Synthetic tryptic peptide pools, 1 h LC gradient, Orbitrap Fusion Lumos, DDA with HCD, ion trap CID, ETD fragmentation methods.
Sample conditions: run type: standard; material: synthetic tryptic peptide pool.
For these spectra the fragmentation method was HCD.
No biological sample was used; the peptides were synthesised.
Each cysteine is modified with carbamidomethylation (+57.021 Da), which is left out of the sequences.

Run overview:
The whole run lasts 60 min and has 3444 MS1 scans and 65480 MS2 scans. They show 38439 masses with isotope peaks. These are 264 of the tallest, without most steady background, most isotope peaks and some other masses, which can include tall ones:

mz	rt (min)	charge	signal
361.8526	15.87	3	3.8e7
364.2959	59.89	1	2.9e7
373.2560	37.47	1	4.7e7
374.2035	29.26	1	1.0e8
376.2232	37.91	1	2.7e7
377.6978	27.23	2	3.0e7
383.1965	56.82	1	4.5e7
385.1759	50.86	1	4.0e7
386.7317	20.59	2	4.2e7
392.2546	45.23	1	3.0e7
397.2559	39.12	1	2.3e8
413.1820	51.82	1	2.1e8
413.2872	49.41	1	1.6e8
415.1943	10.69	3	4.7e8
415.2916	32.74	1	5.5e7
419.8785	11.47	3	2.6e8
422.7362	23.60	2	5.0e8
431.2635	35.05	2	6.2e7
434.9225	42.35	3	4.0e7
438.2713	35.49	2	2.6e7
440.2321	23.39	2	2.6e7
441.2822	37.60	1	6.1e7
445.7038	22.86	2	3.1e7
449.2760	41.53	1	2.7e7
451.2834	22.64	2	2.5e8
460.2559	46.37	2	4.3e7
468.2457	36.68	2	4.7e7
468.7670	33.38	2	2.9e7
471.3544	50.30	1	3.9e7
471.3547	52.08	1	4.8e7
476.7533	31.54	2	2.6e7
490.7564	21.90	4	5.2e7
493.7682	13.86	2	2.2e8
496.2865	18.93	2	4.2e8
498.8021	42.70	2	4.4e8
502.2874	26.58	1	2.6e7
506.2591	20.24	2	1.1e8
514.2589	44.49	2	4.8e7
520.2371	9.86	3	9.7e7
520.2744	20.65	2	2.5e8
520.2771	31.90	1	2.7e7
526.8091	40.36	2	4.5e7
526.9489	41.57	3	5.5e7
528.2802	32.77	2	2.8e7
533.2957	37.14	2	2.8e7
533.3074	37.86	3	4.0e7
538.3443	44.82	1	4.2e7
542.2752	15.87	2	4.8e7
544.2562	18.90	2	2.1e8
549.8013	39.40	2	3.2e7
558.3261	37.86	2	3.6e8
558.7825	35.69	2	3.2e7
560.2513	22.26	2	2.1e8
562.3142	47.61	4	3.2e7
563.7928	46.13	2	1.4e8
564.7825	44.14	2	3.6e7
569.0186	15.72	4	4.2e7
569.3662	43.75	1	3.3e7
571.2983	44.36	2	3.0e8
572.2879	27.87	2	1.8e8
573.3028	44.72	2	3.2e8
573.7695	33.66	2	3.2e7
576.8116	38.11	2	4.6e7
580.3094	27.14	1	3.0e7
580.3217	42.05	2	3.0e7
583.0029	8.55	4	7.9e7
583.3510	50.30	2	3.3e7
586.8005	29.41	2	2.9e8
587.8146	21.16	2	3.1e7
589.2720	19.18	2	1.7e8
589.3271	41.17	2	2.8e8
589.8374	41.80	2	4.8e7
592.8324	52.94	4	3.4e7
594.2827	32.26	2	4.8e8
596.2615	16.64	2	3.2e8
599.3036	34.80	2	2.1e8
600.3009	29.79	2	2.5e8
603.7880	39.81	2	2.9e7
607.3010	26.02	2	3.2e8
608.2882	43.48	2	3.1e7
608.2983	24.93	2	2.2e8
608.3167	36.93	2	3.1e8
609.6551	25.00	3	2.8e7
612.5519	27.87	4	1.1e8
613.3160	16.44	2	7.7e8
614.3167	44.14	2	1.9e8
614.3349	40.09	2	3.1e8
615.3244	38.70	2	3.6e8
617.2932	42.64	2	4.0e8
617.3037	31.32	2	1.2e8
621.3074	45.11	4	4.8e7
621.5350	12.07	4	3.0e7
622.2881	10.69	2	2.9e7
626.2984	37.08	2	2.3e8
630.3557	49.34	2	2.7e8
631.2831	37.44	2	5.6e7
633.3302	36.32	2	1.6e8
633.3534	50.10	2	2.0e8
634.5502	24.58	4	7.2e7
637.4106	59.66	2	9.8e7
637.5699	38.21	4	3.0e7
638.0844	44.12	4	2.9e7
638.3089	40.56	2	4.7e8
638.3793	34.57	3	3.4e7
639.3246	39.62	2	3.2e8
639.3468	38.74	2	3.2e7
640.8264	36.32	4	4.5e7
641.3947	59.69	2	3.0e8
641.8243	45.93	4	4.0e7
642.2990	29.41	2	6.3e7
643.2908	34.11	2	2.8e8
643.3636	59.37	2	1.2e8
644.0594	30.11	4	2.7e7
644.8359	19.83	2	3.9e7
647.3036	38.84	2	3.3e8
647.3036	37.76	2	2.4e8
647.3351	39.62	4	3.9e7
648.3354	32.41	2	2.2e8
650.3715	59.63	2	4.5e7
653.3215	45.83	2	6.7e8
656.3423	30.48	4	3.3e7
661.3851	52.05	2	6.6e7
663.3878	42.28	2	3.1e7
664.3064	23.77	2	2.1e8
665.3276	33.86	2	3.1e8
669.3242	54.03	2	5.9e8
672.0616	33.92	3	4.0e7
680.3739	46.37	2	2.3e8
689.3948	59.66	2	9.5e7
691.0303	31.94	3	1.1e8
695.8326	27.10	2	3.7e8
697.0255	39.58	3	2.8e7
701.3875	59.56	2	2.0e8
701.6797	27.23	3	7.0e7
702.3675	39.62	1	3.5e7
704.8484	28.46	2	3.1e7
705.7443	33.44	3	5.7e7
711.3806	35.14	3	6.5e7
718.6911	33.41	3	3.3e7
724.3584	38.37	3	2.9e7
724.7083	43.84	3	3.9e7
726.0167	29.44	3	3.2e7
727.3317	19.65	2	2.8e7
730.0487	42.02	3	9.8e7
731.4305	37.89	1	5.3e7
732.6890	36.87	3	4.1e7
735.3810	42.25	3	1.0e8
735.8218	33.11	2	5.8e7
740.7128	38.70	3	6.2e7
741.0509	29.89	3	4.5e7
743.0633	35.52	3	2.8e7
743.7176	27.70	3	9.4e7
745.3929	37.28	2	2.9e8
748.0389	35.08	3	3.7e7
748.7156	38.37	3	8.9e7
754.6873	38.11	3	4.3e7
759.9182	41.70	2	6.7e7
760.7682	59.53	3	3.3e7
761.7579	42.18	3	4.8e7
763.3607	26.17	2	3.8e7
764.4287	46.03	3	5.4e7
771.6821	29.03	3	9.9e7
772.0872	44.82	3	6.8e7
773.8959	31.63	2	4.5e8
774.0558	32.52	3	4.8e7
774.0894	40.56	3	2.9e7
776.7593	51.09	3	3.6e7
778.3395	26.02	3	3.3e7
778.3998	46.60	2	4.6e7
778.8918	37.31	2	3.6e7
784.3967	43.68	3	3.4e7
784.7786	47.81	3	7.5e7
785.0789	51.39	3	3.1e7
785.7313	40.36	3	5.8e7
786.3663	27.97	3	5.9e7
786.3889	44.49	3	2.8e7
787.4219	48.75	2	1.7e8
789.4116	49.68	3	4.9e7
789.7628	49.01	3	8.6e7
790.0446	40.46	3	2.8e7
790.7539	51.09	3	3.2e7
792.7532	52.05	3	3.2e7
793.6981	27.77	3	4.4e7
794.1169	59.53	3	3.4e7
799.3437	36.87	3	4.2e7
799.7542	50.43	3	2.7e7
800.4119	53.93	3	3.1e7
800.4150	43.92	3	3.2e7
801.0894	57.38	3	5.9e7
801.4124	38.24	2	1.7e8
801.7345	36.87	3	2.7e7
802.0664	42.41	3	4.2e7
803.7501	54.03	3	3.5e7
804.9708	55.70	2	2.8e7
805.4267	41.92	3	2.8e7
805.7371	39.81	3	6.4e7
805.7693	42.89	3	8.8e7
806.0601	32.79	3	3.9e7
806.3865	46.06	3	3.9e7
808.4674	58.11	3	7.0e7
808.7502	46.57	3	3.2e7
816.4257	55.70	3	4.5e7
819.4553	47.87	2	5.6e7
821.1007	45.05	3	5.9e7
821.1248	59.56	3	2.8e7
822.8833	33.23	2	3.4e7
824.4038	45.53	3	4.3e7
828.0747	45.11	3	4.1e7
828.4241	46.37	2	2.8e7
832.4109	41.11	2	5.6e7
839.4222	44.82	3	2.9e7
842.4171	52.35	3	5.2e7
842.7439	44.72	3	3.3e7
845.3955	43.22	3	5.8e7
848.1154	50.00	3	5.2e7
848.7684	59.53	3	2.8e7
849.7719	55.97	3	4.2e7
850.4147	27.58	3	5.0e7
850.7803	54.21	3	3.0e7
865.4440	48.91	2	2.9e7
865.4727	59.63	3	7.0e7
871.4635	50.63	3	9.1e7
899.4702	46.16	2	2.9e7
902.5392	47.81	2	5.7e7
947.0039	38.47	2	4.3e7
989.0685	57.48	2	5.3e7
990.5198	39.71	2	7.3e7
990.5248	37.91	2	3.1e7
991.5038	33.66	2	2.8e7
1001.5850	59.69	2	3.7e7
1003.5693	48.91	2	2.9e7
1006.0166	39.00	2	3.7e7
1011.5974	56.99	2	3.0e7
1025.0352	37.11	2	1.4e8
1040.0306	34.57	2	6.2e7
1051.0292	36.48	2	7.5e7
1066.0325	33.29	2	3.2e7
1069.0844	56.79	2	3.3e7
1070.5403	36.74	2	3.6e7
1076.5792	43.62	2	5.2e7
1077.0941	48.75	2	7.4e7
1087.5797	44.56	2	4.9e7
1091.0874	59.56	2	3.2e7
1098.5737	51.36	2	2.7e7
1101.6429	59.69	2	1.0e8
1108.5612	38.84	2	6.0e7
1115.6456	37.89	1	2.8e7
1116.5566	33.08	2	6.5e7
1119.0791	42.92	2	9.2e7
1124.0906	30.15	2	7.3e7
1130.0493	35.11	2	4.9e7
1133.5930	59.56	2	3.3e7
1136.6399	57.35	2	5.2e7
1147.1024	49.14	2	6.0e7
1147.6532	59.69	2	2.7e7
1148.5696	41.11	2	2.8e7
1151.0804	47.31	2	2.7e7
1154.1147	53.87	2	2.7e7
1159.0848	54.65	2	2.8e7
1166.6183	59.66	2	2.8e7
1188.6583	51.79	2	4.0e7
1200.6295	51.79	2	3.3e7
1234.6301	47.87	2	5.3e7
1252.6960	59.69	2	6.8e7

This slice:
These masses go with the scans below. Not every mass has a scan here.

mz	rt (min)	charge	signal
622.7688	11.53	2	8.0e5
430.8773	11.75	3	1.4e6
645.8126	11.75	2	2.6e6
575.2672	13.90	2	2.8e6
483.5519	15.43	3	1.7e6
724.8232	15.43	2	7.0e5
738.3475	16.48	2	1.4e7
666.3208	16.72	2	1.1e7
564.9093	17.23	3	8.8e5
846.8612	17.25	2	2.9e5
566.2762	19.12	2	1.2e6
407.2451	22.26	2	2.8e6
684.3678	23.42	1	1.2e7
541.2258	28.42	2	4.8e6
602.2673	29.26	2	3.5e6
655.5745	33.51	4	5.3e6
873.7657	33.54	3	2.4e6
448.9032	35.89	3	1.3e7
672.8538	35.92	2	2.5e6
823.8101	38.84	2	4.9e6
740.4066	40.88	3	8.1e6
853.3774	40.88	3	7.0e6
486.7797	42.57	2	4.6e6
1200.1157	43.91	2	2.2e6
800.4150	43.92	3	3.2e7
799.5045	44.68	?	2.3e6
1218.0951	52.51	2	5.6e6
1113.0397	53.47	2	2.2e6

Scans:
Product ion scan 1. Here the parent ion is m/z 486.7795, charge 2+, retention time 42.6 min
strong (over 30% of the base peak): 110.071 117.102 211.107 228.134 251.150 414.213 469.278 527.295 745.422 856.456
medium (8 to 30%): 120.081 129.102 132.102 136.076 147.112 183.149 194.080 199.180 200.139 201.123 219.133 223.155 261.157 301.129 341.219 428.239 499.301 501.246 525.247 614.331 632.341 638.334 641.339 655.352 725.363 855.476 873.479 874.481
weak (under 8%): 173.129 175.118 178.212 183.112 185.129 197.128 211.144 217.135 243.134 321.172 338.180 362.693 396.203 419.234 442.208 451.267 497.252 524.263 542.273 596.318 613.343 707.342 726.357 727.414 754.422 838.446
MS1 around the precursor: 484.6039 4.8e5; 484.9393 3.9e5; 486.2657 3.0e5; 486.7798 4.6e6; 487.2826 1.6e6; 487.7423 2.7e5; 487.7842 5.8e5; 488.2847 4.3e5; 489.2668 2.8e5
Fragment annotation: 132.102 = y1 +L | 219.133 = y2 +S | 469.278 = y4 +HL | 632.341 = y5 +Y | 745.422 = y6 +L | 873.479 = y7 +Q | 228.134 = b2 +VQ | 341.219 = b3 +L | 641.339 = b5 +YH | 321.172 = b5++ | 754.422 = b6 +L | 201.123 = y2-H2O | 451.267 = y4-H2O | 614.331 = y5-H2O | 727.414 = y6-H2O | 855.476 = y7-H2O | 856.456 = y7-NH3 | 428.239 = y7-H2O++ | 211.107 = b2-NH3 | 200.139 = a2 | 613.343 = a5 | 223.155 = int(HL-CO) | 251.150 = int(HL) | 301.129 = int(YH) | 338.180 = int(HLS) | 414.213 = int(LYH) | 501.246 = int(YHLS) | 527.295 = int(LYHL) | 542.273 = int(QLYH) | 110.071 = imm(H) | 136.076 = imm(Y) | 874.481 = y7 13C
Proposed peptide: VQLYHLSL, probability 99%

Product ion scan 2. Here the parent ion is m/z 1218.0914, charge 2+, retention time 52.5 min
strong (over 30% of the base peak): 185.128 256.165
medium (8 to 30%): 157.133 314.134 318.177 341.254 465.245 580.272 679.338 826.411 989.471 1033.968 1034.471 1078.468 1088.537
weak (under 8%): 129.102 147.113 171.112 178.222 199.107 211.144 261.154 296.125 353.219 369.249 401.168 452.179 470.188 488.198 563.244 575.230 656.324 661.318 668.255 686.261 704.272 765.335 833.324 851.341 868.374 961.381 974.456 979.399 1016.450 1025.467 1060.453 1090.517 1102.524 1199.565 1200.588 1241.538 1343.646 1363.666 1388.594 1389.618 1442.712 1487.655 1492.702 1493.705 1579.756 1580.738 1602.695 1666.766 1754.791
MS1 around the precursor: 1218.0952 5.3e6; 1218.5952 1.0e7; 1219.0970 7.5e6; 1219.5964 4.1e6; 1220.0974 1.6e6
Fragment annotation: 147.113 = y1 +K | 261.154 = y2 +N | 318.177 = y3 +G | 465.245 = y4 +F | 580.272 = y5 +D | 679.338 = y6 +V | 826.411 = y7 +F | 989.471 = y8 +Y | 1088.537 = y9 +V | 1363.666 = y11 +FQ | 1492.702 = y12 +E | 1579.756 = y13 +S | 1666.766 = y14 +S | 1033.968 = y18++ | 1090.517 = y19++ +I | 185.128 = b2 +AL | 256.165 = b3 +A | 369.249 = b4 +I | 129.102 = y1-H2O | 563.244 = y5-NH3 | 1199.565 = y10-NH3 | 1025.467 = y18-NH3++ | 157.133 = a2 | 341.254 = a4 | 171.112 = int(PT-CO) | 199.107 = int(PT) | 211.144 = int(IP) | 296.125 = int(PTD-H2O) | 314.134 = int(PTD) | 401.168 = int(PTDS) | 488.198 = int(PTDSS) | 575.230 = int(PTDSSS) | 1034.471 = y18++ 13C | 1493.705 = y12 13C | 1580.738 = y13 13C
Proposed peptide: ALAIPTDSSSEFQVYFVDFGNK, probability 99%

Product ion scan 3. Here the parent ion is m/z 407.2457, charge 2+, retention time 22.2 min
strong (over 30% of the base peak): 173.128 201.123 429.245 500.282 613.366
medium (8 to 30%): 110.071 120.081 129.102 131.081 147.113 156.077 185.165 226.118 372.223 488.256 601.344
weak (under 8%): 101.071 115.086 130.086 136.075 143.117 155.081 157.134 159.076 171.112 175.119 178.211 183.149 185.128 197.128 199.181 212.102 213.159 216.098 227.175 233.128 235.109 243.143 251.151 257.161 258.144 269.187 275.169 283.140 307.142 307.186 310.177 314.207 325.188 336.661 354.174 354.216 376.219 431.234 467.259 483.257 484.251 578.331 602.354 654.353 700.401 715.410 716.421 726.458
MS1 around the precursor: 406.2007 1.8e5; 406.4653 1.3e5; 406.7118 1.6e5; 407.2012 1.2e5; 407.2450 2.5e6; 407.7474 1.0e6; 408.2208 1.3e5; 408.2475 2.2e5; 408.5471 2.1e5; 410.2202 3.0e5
Fragment annotation: 147.113 = y1 +K | 275.169 = y2 +Q | 372.223 = y3 +P | 429.245 = y4 +G | 500.282 = y5 +A | 613.366 = y6 +L | 307.186 = y6++ | 201.123 = b2 +SL | 314.207 = b3 +L | 129.102 = y1-H2O | 130.086 = y1-NH3 | 257.161 = y2-H2O | 258.144 = y2-NH3 | 354.216 = y3-H2O | 483.257 = y5-NH3 | 173.128 = a2 | 155.081 = int(GP) | 157.134 = int(LA-CO) | 185.128 = int(LA) | 199.181 = int(LL-CO) | 226.118 = int(PQ) | 227.175 = int(LL) | 283.140 = int(GPQ) | 354.174 = int(AGPQ) | 101.071 = imm(Q)
Proposed peptide: SLLAGPQK, probability 99%

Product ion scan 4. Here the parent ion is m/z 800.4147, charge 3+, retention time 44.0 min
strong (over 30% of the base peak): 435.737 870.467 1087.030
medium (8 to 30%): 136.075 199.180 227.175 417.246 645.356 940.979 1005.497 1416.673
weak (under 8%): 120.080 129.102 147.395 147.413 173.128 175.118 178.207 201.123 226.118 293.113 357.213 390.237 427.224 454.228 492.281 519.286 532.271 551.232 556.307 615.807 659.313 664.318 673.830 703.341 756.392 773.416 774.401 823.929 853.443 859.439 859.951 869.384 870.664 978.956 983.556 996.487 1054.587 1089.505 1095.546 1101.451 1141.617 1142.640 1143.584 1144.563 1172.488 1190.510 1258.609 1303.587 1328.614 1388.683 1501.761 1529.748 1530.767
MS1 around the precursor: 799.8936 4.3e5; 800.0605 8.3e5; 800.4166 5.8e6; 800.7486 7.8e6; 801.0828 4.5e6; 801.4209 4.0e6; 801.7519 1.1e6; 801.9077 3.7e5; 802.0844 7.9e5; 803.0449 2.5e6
Fragment annotation: 175.118 = y1 +R | 417.246 = y3 +IE | 532.271 = y4 +D | 645.356 = y5 +L | 773.416 = y6 +Q | 870.467 = y7 +P | 435.737 = y7++ | 983.556 = y8 +L | 492.281 = y8++ | 1054.587 = y9 +A | 1141.617 = y10 +S | 823.929 = y14++ | 859.439 = y15++ +A | 940.979 = y16++ +Y | 1005.497 = y17++ +E | 1087.030 = y18++ +Y | 1143.584 = y19++ +L | 227.175 = b2 +LL | 390.237 = b3 +Y | 519.286 = b4 +E | 1095.546 = b9 | 1258.609 = b10 +Y | 1416.673 = b12 +SA | 1529.748 = b13 +L | 756.392 = y6-NH3 | 853.443 = y7-NH3 | 427.224 = y7-NH3++ | 996.487 = y17-H2O++ | 1328.614 = b11-NH3 | 199.180 = a2 | 1388.683 = a12 | 1501.761 = a13 | 226.118 = int(PQ) | 293.113 = int(YE) | 454.228 = int(PQLD) | 136.075 = imm(Y) | 859.951 = y15++ 13C | 1142.640 = y10 13C | 1530.767 = b13 13C
Proposed peptide: LLYEYAREGYSALPQLDIER, probability 99%

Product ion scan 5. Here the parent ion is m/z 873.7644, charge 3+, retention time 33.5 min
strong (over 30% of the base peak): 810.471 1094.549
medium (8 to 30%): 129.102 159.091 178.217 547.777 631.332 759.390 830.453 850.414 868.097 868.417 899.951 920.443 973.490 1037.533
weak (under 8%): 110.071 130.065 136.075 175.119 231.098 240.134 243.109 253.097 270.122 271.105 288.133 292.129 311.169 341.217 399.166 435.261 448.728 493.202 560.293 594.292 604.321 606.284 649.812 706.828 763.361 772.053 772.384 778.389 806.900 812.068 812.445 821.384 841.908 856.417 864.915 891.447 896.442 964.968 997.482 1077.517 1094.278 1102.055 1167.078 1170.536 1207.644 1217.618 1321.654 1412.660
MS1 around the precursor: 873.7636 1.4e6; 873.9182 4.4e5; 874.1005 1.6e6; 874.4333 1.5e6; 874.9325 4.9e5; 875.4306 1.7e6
Fragment annotation: 175.119 = y1 +R | 560.293 = y4 +QAW | 631.332 = y5 +A | 759.390 = y6 +Q | 896.442 = y7 +H | 448.728 = y7++ | 997.482 = y8 +T | 1094.549 = y9 +P | 547.777 = y9++ | 1207.644 = y10 +I | 604.321 = y10++ | 1321.654 = y11 +N | 806.900 = y13++ +YQ | 850.414 = y14++ +S | 899.951 = y15++ +V | 973.490 = y16++ +F | 1037.533 = y17++ +K | 1102.055 = y18++ +E | 288.133 = b2 +WT | 821.384 = b6 | 920.443 = b7 +V | 1170.536 = b9 +SY | 649.812 = b10++ +Q | 1412.660 = b11 +N | 706.828 = b11++ | 763.361 = b12++ +I | 1077.517 = y9-NH3 | 841.908 = y14-NH3++ | 891.447 = y15-NH3++ | 964.968 = y16-NH3++ | 270.122 = b2-H2O | 399.166 = b3-H2O | 868.097 = precursor-NH3+++ | 231.098 = int(TE) | 243.109 = int(QN) | 292.129 = int(YQ) | 493.202 = int(SYQN) | 110.071 = imm(H) | 136.075 = imm(Y) | 159.091 = imm(W) | 868.417 = precursor-NH3+++ 13C
Proposed peptide: WTEEKFVSYQNIPTHQAQAWR, probability 99%

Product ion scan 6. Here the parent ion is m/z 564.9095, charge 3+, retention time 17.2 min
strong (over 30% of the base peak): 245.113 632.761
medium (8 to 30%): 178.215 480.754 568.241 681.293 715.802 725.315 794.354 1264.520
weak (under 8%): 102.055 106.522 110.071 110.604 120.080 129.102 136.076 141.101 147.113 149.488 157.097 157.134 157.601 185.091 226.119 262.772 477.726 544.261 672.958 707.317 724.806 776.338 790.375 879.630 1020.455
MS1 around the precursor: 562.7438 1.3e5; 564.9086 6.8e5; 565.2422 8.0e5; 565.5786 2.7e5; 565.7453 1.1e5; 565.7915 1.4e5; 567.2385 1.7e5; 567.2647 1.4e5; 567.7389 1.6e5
Fragment annotation: 245.113 = y2 +PE | 544.261 = b4 | 707.317 = b5 +Y | 794.354 = b6 +S | 1020.455 = b8 +PE | 568.241 = b9++ +D | 1264.520 = b10 +E | 632.761 = b10++ | 681.293 = b11++ +P | 724.806 = b12++ +S | 776.338 = b6-H2O | 715.802 = b12-H2O++ | 157.097 = int(SP-CO) | 185.091 = int(SP) | 102.055 = imm(E) | 110.071 = imm(H) | 136.076 = imm(Y)
Proposed peptide: YSRHYSPEDEPSPE, probability 99%

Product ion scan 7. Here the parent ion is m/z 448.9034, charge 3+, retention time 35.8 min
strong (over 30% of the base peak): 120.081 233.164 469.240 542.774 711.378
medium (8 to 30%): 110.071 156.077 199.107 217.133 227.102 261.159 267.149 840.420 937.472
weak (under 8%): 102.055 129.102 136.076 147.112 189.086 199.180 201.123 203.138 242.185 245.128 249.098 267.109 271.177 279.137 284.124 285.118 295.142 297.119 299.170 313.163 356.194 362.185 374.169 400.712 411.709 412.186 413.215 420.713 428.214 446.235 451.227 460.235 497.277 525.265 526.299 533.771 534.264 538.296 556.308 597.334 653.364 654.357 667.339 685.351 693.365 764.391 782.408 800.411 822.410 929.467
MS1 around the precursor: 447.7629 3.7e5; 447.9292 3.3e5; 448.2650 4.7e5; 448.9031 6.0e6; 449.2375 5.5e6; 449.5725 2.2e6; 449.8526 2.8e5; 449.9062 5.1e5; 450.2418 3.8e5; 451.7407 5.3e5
Fragment annotation: 156.077 = y1 +H | 285.118 = y2 +E | 413.215 = y3 +K | 526.299 = y4 +L | 597.334 = y5 +A | 299.170 = y5++ | 654.357 = y6 +G | 711.378 = y7 +G | 356.194 = y7++ | 840.420 = y8 +E | 420.713 = y8++ | 937.472 = y9 +P | 469.240 = y9++ | 313.163 = y9+++ | 542.774 = y10++ +F | 362.185 = y10+++ | 261.159 = b2 +LF | 267.109 = y2-H2O | 693.365 = y7-H2O | 822.410 = y8-H2O | 411.709 = y8-H2O++ | 460.235 = y9-H2O++ | 533.771 = y10-H2O++ | 534.264 = y10-NH3++ | 233.164 = a2 | 199.107 = int(PE-CO) | 217.133 = int(FP-CO) | 227.102 = int(PE) | 242.185 = int(LK) | 245.128 = int(FP) | 267.149 = int(FF-CO) | 284.124 = int(PEG) | 295.142 = int(FF) | 374.169 = int(FPE) | 412.186 = int(PEGGA) | 525.265 = int(PEGGAL) | 102.055 = imm(E) | 110.071 = imm(H) | 120.081 = imm(F)
Proposed peptide: LFFPEGGALKEH, probability 99%

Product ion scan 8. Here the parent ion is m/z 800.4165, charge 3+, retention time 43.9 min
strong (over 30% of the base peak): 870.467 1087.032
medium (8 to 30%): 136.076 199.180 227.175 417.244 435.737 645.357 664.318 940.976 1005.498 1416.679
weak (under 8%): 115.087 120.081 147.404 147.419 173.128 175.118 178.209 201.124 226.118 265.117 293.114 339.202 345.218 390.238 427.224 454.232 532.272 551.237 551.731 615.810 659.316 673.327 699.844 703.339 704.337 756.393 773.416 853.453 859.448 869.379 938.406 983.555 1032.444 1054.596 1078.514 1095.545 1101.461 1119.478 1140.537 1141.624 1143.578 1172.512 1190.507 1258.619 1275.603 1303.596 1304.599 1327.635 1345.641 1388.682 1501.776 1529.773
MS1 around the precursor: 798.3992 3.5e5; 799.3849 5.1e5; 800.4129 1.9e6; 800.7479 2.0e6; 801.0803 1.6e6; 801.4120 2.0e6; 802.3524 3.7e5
Same precursor as scan 4 and at about the same time. The peaks in common include that scan's y8, y9, y10, y15++, y16++, y17++, y18++ and y19++.
Fragment annotation: 175.118 = y1 +R | 417.244 = y3 +IE | 532.272 = y4 +D | 645.357 = y5 +L | 773.416 = y6 +Q | 870.467 = y7 +P | 435.737 = y7++ | 983.555 = y8 +L | 1054.596 = y9 +A | 1141.624 = y10 +S | 859.448 = y15++ | 940.976 = y16++ +Y | 1005.498 = y17++ +E | 1087.032 = y18++ +Y | 1143.578 = y19++ +L | 227.175 = b2 +LL | 390.238 = b3 +Y | 1095.545 = b9 | 1258.619 = b10 +Y | 1345.641 = b11 +S | 673.327 = b11++ | 1416.679 = b12 +A | 1529.773 = b13 +L | 756.393 = y6-NH3 | 853.453 = y7-NH3 | 427.224 = y7-NH3++ | 1078.514 = b9-NH3 | 1327.635 = b11-H2O | 699.844 = b12-H2O++ | 199.180 = a2 | 1388.682 = a12 | 1501.776 = a13 | 226.118 = int(PQ) | 265.117 = int(YE-CO) | 293.114 = int(YE) | 339.202 = int(LPQ) | 454.232 = int(PQLD) | 136.076 = imm(Y)
Proposed peptide: LLYEYAREGYSALPQLDIER, probability 99%

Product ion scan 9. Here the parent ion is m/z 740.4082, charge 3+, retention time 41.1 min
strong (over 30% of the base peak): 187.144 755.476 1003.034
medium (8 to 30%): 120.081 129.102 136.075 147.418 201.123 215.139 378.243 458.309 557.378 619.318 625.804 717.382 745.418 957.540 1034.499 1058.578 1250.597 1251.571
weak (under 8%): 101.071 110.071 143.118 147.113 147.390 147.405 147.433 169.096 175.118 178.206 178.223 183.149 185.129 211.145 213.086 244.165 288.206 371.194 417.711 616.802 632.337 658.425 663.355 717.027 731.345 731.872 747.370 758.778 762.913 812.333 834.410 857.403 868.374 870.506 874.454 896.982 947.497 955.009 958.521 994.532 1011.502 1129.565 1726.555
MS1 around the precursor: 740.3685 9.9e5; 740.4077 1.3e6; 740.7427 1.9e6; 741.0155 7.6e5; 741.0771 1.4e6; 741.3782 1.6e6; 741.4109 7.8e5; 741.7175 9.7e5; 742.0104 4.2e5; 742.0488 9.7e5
Fragment annotation: 175.118 = y1 +R | 288.206 = y2 +L | 458.309 = y4 +AV | 557.378 = y5 +V | 658.425 = y6 +T | 755.476 = y7 +P | 378.243 = y7++ | 870.506 = y8 +D | 957.540 = y9 +S | 1058.578 = y10 +T | 1003.034 = y19++ | 215.139 = b2 +IT | 994.532 = y19-NH3++ | 187.144 = a2 | 201.123 = int(SL) | 213.086 = int(PD) | 619.318 = int(PDVGLH) | 101.071 = imm(Q) | 110.071 = imm(H)
Proposed peptide: ITPDVGLHQSLTSDPTVAVLR, probability 99%

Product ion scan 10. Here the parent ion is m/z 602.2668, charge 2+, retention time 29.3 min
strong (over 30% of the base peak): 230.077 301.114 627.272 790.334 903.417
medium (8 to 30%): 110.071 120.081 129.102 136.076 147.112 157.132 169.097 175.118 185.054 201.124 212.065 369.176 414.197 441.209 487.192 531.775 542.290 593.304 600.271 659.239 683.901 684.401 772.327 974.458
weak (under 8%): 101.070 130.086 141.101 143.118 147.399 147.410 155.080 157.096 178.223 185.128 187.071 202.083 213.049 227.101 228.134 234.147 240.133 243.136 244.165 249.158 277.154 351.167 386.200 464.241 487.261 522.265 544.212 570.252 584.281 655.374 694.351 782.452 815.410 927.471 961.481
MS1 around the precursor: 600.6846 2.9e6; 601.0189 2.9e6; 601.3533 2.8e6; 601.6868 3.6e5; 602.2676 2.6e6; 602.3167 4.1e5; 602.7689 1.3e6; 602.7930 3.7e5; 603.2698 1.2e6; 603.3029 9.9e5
Fragment annotation: 441.209 = y4 | 570.252 = y5 +E | 627.272 = y6 +G | 790.334 = y7 +Y | 903.417 = y8 +I | 974.458 = y9 +A | 230.077 = b2 +DN | 301.114 = b3 +A | 414.197 = b4 +I | 772.327 = y7-H2O | 212.065 = b2-H2O | 213.049 = b2-NH3 | 202.083 = a2 | 386.200 = a4 | 157.132 = int(AI-CO) | 185.128 = int(AI) | 187.071 = int(GE) | 249.158 = int(IY-CO) | 277.154 = int(IY) | 487.192 = int(YGEH) | 110.071 = imm(H) | 136.076 = imm(Y)
Proposed peptide: DNAIYGEHGDL, probability 99%

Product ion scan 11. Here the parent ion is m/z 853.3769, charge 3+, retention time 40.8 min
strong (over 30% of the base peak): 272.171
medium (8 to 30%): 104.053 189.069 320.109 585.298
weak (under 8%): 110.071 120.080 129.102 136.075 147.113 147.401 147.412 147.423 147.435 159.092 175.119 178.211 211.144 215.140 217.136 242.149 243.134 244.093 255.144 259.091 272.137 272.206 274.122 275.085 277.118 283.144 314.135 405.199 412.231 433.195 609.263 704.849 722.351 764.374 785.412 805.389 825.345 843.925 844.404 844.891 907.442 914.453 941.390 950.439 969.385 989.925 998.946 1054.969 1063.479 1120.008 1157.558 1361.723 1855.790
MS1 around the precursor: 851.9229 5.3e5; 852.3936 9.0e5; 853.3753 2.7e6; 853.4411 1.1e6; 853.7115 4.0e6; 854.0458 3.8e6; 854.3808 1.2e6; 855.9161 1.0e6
Fragment annotation: 175.119 = y1 +R | 272.171 = y2 +P | 585.298 = y5 +PTD | 785.412 = y7 +SL | 914.453 = y8 +E | 1157.558 = y10 +GW | 805.389 = y14++ | 998.946 = y17++ +EEE | 1120.008 = y19++ +IE | 189.069 = b2 +MG | 320.109 = b3 +M | 433.195 = b4 +I | 255.144 = y2-NH3 | 405.199 = a4 | 211.144 = int(LP) | 215.140 = int(IE-CO) | 243.134 = int(IE) | 259.091 = int(EE) | 314.135 = int(PTD) | 104.053 = imm(M) | 110.071 = imm(H) | 159.092 = imm(W)
Proposed peptide: MGMIEEEESDHLGWESLPTDPR, probability 99%

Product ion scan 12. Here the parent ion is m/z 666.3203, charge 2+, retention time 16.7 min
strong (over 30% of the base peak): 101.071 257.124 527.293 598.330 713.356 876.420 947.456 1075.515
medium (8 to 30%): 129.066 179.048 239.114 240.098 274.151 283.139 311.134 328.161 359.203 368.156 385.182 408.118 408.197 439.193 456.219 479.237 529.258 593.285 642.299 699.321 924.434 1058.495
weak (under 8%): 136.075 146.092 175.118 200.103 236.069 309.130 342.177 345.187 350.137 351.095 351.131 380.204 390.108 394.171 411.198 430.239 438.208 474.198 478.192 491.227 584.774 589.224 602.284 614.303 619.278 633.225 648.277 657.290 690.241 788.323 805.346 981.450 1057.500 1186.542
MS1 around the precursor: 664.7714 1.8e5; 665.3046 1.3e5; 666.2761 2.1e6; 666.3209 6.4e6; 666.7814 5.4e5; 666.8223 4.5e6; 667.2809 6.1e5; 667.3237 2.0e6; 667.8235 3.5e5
Fragment annotation: 175.118 = y1 +R | 359.203 = y3 +PS | 430.239 = y4 +A | 527.293 = y5 +P | 598.330 = y6 +A | 713.356 = y7 +D | 876.420 = y8 +Y | 947.456 = y9 +A | 1075.515 = y10 +Q | 129.066 = b2 +GA | 257.124 = b3 +Q | 385.182 = b4 +Q | 456.219 = b5 +A | 619.278 = b6 +Y | 805.346 = b8 +DA | 342.177 = y3-NH3 | 1057.500 = y10-H2O | 1058.495 = y10-NH3 | 529.258 = y10-H2O++ | 1186.542 = y11-NH3 | 593.285 = y11-H2O++ | 239.114 = b3-H2O | 240.098 = b3-NH3 | 368.156 = b4-NH3 | 438.208 = b5-H2O | 439.193 = b5-NH3 | 788.323 = b8-NH3 | 101.071 = a2 | 200.103 = int(AQ) | 328.161 = int(AQQ) | 350.137 = int(AYD) | 478.192 = int(QAYD) | 491.227 = int(QQAY) | 136.075 = imm(Y)
Proposed peptide: GAQQAYDAPAPSR, probability 99%

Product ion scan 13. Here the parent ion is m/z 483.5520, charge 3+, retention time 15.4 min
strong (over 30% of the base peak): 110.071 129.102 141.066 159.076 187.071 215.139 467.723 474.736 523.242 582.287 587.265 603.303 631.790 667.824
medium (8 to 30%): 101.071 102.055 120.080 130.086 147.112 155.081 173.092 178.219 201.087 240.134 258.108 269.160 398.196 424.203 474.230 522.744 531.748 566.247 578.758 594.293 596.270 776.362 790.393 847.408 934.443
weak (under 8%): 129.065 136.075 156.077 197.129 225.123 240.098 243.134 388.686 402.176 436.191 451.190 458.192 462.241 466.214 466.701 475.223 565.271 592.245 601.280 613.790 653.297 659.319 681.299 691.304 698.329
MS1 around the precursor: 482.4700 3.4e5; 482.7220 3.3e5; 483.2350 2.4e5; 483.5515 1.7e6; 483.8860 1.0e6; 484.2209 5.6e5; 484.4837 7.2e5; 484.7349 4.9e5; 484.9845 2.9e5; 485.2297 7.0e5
Fragment annotation: 269.160 = y2 +HL | 398.196 = y3 +E | 582.287 = y5 +PS | 776.362 = y7 +GH | 388.686 = y7++ | 847.408 = y8 +A | 424.203 = y8++ | 934.443 = y9 +S | 467.723 = y9++ | 531.748 = y10++ +Q | 596.270 = y11++ +E | 631.790 = y12++ +A | 187.071 = b2 +GE | 258.108 = b3 +A | 522.744 = y10-H2O++ | 523.242 = y10-NH3++ | 587.265 = y11-H2O++ | 240.098 = b3-H2O | 159.076 = a2 | 129.065 = int(AG) | 173.092 = int(EA-CO) | 201.087 = int(EA) | 451.190 = int(HPSE) | 458.192 = int(EAEQ) | 101.071 = imm(Q) | 102.055 = imm(E) | 110.071 = imm(H)
Proposed peptide: GEAEQSAGHPSEHL, probability 99%

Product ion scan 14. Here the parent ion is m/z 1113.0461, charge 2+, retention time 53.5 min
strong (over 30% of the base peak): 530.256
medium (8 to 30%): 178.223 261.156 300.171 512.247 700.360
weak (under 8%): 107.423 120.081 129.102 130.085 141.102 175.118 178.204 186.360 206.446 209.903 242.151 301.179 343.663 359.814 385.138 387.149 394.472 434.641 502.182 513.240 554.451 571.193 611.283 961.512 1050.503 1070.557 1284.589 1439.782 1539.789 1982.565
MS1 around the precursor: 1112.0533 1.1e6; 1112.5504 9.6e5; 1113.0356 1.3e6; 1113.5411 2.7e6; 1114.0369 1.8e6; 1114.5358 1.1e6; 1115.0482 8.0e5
Fragment annotation: none made
Proposed peptide: no reliable match

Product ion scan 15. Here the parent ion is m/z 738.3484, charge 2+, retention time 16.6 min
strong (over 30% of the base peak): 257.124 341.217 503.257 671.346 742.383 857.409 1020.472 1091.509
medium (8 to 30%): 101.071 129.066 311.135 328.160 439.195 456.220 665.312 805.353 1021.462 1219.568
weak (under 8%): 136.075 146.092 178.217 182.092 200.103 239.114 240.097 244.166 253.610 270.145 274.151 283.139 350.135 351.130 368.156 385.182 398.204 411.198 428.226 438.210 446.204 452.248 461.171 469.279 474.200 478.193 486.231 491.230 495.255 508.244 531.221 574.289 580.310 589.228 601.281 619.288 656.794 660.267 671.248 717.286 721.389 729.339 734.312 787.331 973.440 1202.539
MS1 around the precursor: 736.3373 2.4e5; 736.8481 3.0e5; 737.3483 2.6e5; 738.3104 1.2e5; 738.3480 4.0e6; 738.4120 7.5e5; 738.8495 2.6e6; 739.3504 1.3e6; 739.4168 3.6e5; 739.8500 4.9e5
Against scan 12, this peptide measures about 144.06 Da heavier. Recurring here: scan 12's b2, b3, b4, b5, b6 and b8. Shifted by that mass: scan 12's y3 to 503.257 (y5 here), y4 to 574.289 (y6 here), y5 to 671.346 (y7 here), y6 to 742.383 (y8 here), y7 to 857.409 (y9 here).
Fragment annotation: 503.257 = y5 | 574.289 = y6 +A | 671.346 = y7 +P | 742.383 = y8 +A | 857.409 = y9 +D | 1020.472 = y10 +Y | 1091.509 = y11 +A | 1219.568 = y12 +Q | 129.066 = b2 +GA | 257.124 = b3 +Q | 385.182 = b4 +Q | 456.220 = b5 +A | 619.288 = b6 +Y | 734.312 = b7 +D | 805.353 = b8 +A | 973.440 = b10 +PA | 486.231 = y5-NH3 | 1202.539 = y12-NH3 | 665.312 = y13-H2O++ | 239.114 = b3-H2O | 240.097 = b3-NH3 | 368.156 = b4-NH3 | 438.210 = b5-H2O | 439.195 = b5-NH3 | 717.286 = b7-NH3 | 787.331 = b8-H2O | 101.071 = a2 | 428.226 = a5 | 729.339 = precursor-H2O++ | 200.103 = int(AQ) | 328.160 = int(AQQ) | 350.135 = int(AYD) | 478.193 = int(QAYD) | 491.230 = int(QQAY) | 136.075 = imm(Y) | 1021.462 = y10 13C
Proposed peptide: GAQQAYDAPAPSRGS, probability 99%

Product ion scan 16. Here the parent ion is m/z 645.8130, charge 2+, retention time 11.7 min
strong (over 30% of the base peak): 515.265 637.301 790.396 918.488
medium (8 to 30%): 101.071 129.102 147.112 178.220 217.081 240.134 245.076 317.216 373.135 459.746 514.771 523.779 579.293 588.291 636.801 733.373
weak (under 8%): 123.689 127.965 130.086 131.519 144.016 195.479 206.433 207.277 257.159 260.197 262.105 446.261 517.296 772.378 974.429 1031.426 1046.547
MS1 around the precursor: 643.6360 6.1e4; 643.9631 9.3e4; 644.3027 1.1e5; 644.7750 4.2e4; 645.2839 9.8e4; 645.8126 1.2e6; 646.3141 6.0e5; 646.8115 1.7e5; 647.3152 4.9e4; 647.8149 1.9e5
Fragment annotation: 147.112 = y1 +K | 260.197 = y2 +L | 317.216 = y3 +G | 446.261 = y4 +E | 517.296 = y5 +A | 733.373 = y7 +SE | 790.396 = y8 +G | 918.488 = y9 +K | 459.746 = y9++ | 1046.547 = y10 +Q | 523.779 = y10++ | 588.291 = y11++ +E | 245.076 = b2 +DE | 373.135 = b3 +Q | 1031.426 = b10 | 129.102 = y1-H2O | 130.086 = y1-NH3 | 772.378 = y8-H2O | 514.771 = y10-H2O++ | 515.265 = y10-NH3++ | 579.293 = y11-H2O++ | 217.081 = a2 | 636.801 = precursor-H2O++ | 637.301 = precursor-NH3++ | 257.159 = int(QK) | 101.071 = imm(Q)
Proposed peptide: DEQKGSEAEGLK, probability 99%

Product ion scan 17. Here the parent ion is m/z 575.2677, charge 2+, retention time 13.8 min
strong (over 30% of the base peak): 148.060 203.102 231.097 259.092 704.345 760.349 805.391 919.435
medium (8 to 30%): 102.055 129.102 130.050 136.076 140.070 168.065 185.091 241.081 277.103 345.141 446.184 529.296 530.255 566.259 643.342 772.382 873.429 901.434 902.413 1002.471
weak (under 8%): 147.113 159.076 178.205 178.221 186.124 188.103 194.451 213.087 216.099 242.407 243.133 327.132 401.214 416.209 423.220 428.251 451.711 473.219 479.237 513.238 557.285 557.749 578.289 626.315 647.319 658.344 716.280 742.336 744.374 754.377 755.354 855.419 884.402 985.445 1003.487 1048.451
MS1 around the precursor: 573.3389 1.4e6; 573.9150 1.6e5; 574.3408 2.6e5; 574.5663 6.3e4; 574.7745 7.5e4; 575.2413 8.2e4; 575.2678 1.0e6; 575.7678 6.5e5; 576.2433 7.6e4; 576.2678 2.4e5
Fragment annotation: 148.060 = y1 +E | 277.103 = y2 +E | 647.319 = y5 +KEI | 704.345 = y6 +G | 805.391 = y7 +T | 919.435 = y8 +N | 231.097 = b2 +TE | 345.141 = b3 +N | 446.184 = b4 +T | 760.349 = b7 +GKE | 873.429 = b8 +I | 1002.471 = b9 +E | 130.050 = y1-H2O | 259.092 = y2-H2O | 901.434 = y8-H2O | 902.413 = y8-NH3 | 451.711 = y8-NH3++ | 213.087 = b2-H2O | 327.132 = b3-H2O | 742.336 = b7-H2O | 855.419 = b8-H2O | 985.445 = b9-NH3 | 203.102 = a2 | 566.259 = precursor-H2O++ | 159.076 = int(TG) | 186.124 = int(GK) | 188.103 = int(NT-CO) | 216.099 = int(NT) | 243.133 = int(EI) | 401.214 = int(NTGK) | 416.209 = int(TGKE) | 428.251 = int(GKEI) | 102.055 = imm(E) | 1003.487 = b9 13C
Proposed peptide: TENTGKEIEE, probability 99%

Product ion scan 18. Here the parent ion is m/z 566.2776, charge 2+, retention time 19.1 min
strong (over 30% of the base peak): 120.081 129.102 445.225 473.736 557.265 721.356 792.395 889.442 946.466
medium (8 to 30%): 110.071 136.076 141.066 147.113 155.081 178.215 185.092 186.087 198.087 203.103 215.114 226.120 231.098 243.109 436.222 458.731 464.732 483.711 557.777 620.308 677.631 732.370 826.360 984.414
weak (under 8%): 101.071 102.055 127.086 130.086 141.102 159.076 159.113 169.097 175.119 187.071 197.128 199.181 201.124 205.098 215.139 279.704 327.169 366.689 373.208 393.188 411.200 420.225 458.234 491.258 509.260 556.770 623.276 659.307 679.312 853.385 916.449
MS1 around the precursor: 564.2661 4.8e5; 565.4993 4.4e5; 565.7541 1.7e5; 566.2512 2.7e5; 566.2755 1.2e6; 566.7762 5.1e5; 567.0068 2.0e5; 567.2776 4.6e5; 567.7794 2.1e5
Fragment annotation: 147.113 = y1 +K | 420.225 = y3 +CL | 491.258 = y4 +A | 620.308 = y5 +E | 721.356 = y6 +T | 792.395 = y7 +A | 889.442 = y8 +P | 445.225 = y8++ | 946.466 = y9 +G | 473.736 = y9++ | 509.260 = y10++ +A | 186.087 = b3 +GGA | 243.109 = b4 +G | 411.200 = b6 +PA | 129.102 = y1-H2O | 130.086 = y1-NH3 | 436.222 = y8-H2O++ | 464.732 = y9-H2O++ | 393.188 = b6-H2O | 623.276 = b8-H2O | 215.114 = a4 | 557.265 = precursor-H2O++ | 127.086 = int(GP-CO) | 141.102 = int(PA-CO) | 155.081 = int(GP) | 169.097 = int(PA) | 203.103 = int(TE-CO) | 226.120 = int(AGP) | 231.098 = int(TE) | 327.169 = int(GPAT) | 102.055 = imm(E)
Proposed peptide: GGAGPATEACLK, probability 99%

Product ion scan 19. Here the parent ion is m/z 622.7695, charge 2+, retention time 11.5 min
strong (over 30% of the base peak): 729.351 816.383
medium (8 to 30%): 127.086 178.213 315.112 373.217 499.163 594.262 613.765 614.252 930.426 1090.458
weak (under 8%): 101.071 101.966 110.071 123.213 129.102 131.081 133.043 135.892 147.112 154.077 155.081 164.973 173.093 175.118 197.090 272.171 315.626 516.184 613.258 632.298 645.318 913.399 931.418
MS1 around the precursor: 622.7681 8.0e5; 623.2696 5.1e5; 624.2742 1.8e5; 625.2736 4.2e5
Fragment annotation: 175.118 = y1 +R | 272.171 = y2 +P | 373.217 = y3 +T | 632.298 = y6 +GSD | 729.351 = y7 +P | 816.383 = y8 +S | 930.426 = y9 +N | 1090.458 = y10 +C | 594.262 = y11++ +P | 155.081 = b2 +GP | 315.112 = b3 +C | 516.184 = b5 +NS | 913.399 = y9-NH3 | 499.163 = b5-NH3 | 127.086 = a2 | 613.765 = precursor-H2O++ | 614.252 = precursor-NH3++ | 133.043 = imm(C(cam)) | 931.418 = y9 13C
Proposed peptide: GPCNSPGSDTPR, probability 99%

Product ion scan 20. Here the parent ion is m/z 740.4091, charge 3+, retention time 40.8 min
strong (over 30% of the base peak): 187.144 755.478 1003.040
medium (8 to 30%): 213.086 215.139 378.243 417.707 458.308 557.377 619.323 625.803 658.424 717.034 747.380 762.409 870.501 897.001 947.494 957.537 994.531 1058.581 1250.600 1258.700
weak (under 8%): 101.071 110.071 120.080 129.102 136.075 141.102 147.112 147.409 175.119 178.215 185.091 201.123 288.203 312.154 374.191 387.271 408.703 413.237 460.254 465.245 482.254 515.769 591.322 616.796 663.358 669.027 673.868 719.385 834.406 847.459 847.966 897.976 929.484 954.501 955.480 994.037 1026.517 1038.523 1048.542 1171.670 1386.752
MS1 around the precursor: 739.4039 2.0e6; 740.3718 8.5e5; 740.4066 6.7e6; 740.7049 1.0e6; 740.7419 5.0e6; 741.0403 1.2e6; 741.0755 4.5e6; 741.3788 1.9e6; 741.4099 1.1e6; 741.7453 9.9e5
The same precursor as scan 9 and at about the same time. Shared peaks include scan 9's y5, y6, y7, y7++, y8, y9, y10 and y19++.
Fragment annotation: 175.119 = y1 +R | 288.203 = y2 +L | 387.271 = y3 +V | 458.308 = y4 +A | 557.377 = y5 +V | 658.424 = y6 +T | 755.478 = y7 +P | 378.243 = y7++ | 870.501 = y8 +D | 957.537 = y9 +S | 1058.581 = y10 +T | 1171.670 = y11 +L | 1258.700 = y12 +S | 1386.752 = y13 +Q | 762.409 = y14++ +H | 847.459 = y16++ +GL | 897.001 = y17++ +V | 1003.040 = y19++ +PD | 669.027 = y19+++ | 215.139 = b2 +IT | 1048.542 = b10 | 994.037 = y19-H2O++ | 994.531 = y19-NH3++ | 515.769 = b10-H2O++ | 187.144 = a2 | 185.091 = int(PD-CO) | 201.123 = int(SL) | 213.086 = int(PD) | 312.154 = int(PDV) | 482.254 = int(PDVGL) | 619.323 = int(PDVGLH) | 101.071 = imm(Q) | 110.071 = imm(H) | 847.966 = y16++ 13C
Proposed peptide: ITPDVGLHQSLTSDPTVAVLR, probability 99%

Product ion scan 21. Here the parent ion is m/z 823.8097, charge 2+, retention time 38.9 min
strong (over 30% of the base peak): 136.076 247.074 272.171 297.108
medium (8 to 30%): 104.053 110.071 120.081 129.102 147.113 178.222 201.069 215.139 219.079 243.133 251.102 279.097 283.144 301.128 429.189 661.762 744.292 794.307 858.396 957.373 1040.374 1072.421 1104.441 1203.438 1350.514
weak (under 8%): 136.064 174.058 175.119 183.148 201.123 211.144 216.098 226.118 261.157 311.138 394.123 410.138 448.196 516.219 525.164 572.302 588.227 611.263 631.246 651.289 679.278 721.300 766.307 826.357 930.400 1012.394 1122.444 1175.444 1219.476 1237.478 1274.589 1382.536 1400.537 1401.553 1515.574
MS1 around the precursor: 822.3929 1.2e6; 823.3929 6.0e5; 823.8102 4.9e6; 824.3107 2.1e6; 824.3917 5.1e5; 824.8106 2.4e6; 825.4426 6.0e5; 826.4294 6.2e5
Fragment annotation: 297.108 = y2 +YD | 744.292 = y5 +HYF | 1122.444 = y8 +SYQ | 1237.478 = y9 +D | 1400.537 = y10 +Y | 1515.574 = y11 +D | 247.074 = b2 +MD | 410.138 = b3 +Y | 525.164 = b4 +D | 1040.374 = b8 | 1203.438 = b9 +Y | 1350.514 = b10 +F | 279.097 = y2-H2O | 1104.441 = y8-H2O | 1219.476 = y9-H2O | 1382.536 = y10-H2O | 219.079 = a2 | 1012.394 = a8 | 1175.444 = a9 | 251.102 = int(SY) | 283.144 = int(YF-CO) | 301.128 = int(HY) | 311.138 = int(YF) | 394.123 = int(DYD) | 429.189 = int(YQH) | 448.196 = int(HYF) | 516.219 = int(SYQH) | 611.263 = int(HYFY) | 104.053 = imm(M) | 110.071 = imm(H) | 120.081 = imm(F) | 136.076 = imm(Y) | 1401.553 = y10 13C
Proposed peptide: MDYDSYQHYFYD, probability 99%

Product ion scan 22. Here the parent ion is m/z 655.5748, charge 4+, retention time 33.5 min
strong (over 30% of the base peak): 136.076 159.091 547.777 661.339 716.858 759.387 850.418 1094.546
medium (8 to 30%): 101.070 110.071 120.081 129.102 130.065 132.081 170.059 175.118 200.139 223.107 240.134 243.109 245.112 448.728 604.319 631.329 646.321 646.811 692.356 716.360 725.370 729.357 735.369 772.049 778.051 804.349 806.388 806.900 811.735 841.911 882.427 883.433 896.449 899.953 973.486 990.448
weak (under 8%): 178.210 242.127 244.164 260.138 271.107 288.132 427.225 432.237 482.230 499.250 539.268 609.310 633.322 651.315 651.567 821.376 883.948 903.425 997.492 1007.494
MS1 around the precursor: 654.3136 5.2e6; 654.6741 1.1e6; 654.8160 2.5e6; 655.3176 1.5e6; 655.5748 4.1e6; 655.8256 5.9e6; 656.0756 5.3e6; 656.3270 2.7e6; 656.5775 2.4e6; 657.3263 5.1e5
The same neutral mass as scan 5, at another charge and at about the same time. Shared peaks include scan 5's y8, y9, y9++, y10++, y13++, y14++, y15++ and y16++.
Fragment annotation: 175.118 = y1 +R | 432.237 = y3 +AW | 631.329 = y5 +AQ | 759.387 = y6 +Q | 896.449 = y7 +H | 448.728 = y7++ | 997.492 = y8 +T | 499.250 = y8++ | 1094.546 = y9 +P | 547.777 = y9++ | 604.319 = y10++ +I | 661.339 = y11++ +N | 725.370 = y12++ +Q | 806.900 = y13++ +Y | 850.418 = y14++ +S | 899.953 = y15++ +V | 973.486 = y16++ +F | 778.051 = y19+++ +EEK | 811.735 = y20+++ +T | 288.132 = b2 +WT | 821.376 = b6 | 539.268 = y9-NH3++ | 716.360 = y12-H2O++ | 716.858 = y12-NH3++ | 841.911 = y14-NH3++ | 804.349 = b6-NH3 | 903.425 = b7-NH3 | 990.448 = b8-NH3 | 260.138 = a2 | 651.315 = precursor-NH3++++ | 243.109 = int(QN) | 101.070 = imm(Q) | 110.071 = imm(H) | 120.081 = imm(F) | 136.076 = imm(Y) | 159.091 = imm(W) | 651.567 = precursor-NH3++++ 13C
Proposed peptide: WTEEKFVSYQNIPTHQAQAWR, probability 99%

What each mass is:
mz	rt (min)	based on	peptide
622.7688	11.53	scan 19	GPCNSPGSDTPR
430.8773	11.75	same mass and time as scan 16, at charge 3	DEQKGSEAEGLK
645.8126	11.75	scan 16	DEQKGSEAEGLK
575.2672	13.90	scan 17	TENTGKEIEE
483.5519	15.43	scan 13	GEAEQSAGHPSEHL
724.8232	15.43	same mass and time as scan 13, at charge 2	GEAEQSAGHPSEHL
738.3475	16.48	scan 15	GAQQAYDAPAPSRGS
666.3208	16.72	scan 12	GAQQAYDAPAPSR
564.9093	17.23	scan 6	YSRHYSPEDEPSPE
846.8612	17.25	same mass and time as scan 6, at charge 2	YSRHYSPEDEPSPE
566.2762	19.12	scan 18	GGAGPATEACLK
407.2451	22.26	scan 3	SLLAGPQK
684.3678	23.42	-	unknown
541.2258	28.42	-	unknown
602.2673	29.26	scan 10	DNAIYGEHGDL
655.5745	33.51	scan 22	WTEEKFVSYQNIPTHQAQAWR
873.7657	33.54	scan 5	WTEEKFVSYQNIPTHQAQAWR
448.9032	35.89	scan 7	LFFPEGGALKEH
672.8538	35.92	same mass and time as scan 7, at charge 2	LFFPEGGALKEH
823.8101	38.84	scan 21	MDYDSYQHYFYD
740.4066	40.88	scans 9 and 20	ITPDVGLHQSLTSDPTVAVLR
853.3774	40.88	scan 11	MGMIEEEESDHLGWESLPTDPR
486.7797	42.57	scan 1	VQLYHLSL
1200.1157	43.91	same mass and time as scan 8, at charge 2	LLYEYAREGYSALPQLDIER
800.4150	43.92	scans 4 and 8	LLYEYAREGYSALPQLDIER
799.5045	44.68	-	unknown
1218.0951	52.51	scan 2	ALAIPTDSSSEFQVYFVDFGNK
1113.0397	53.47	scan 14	unknown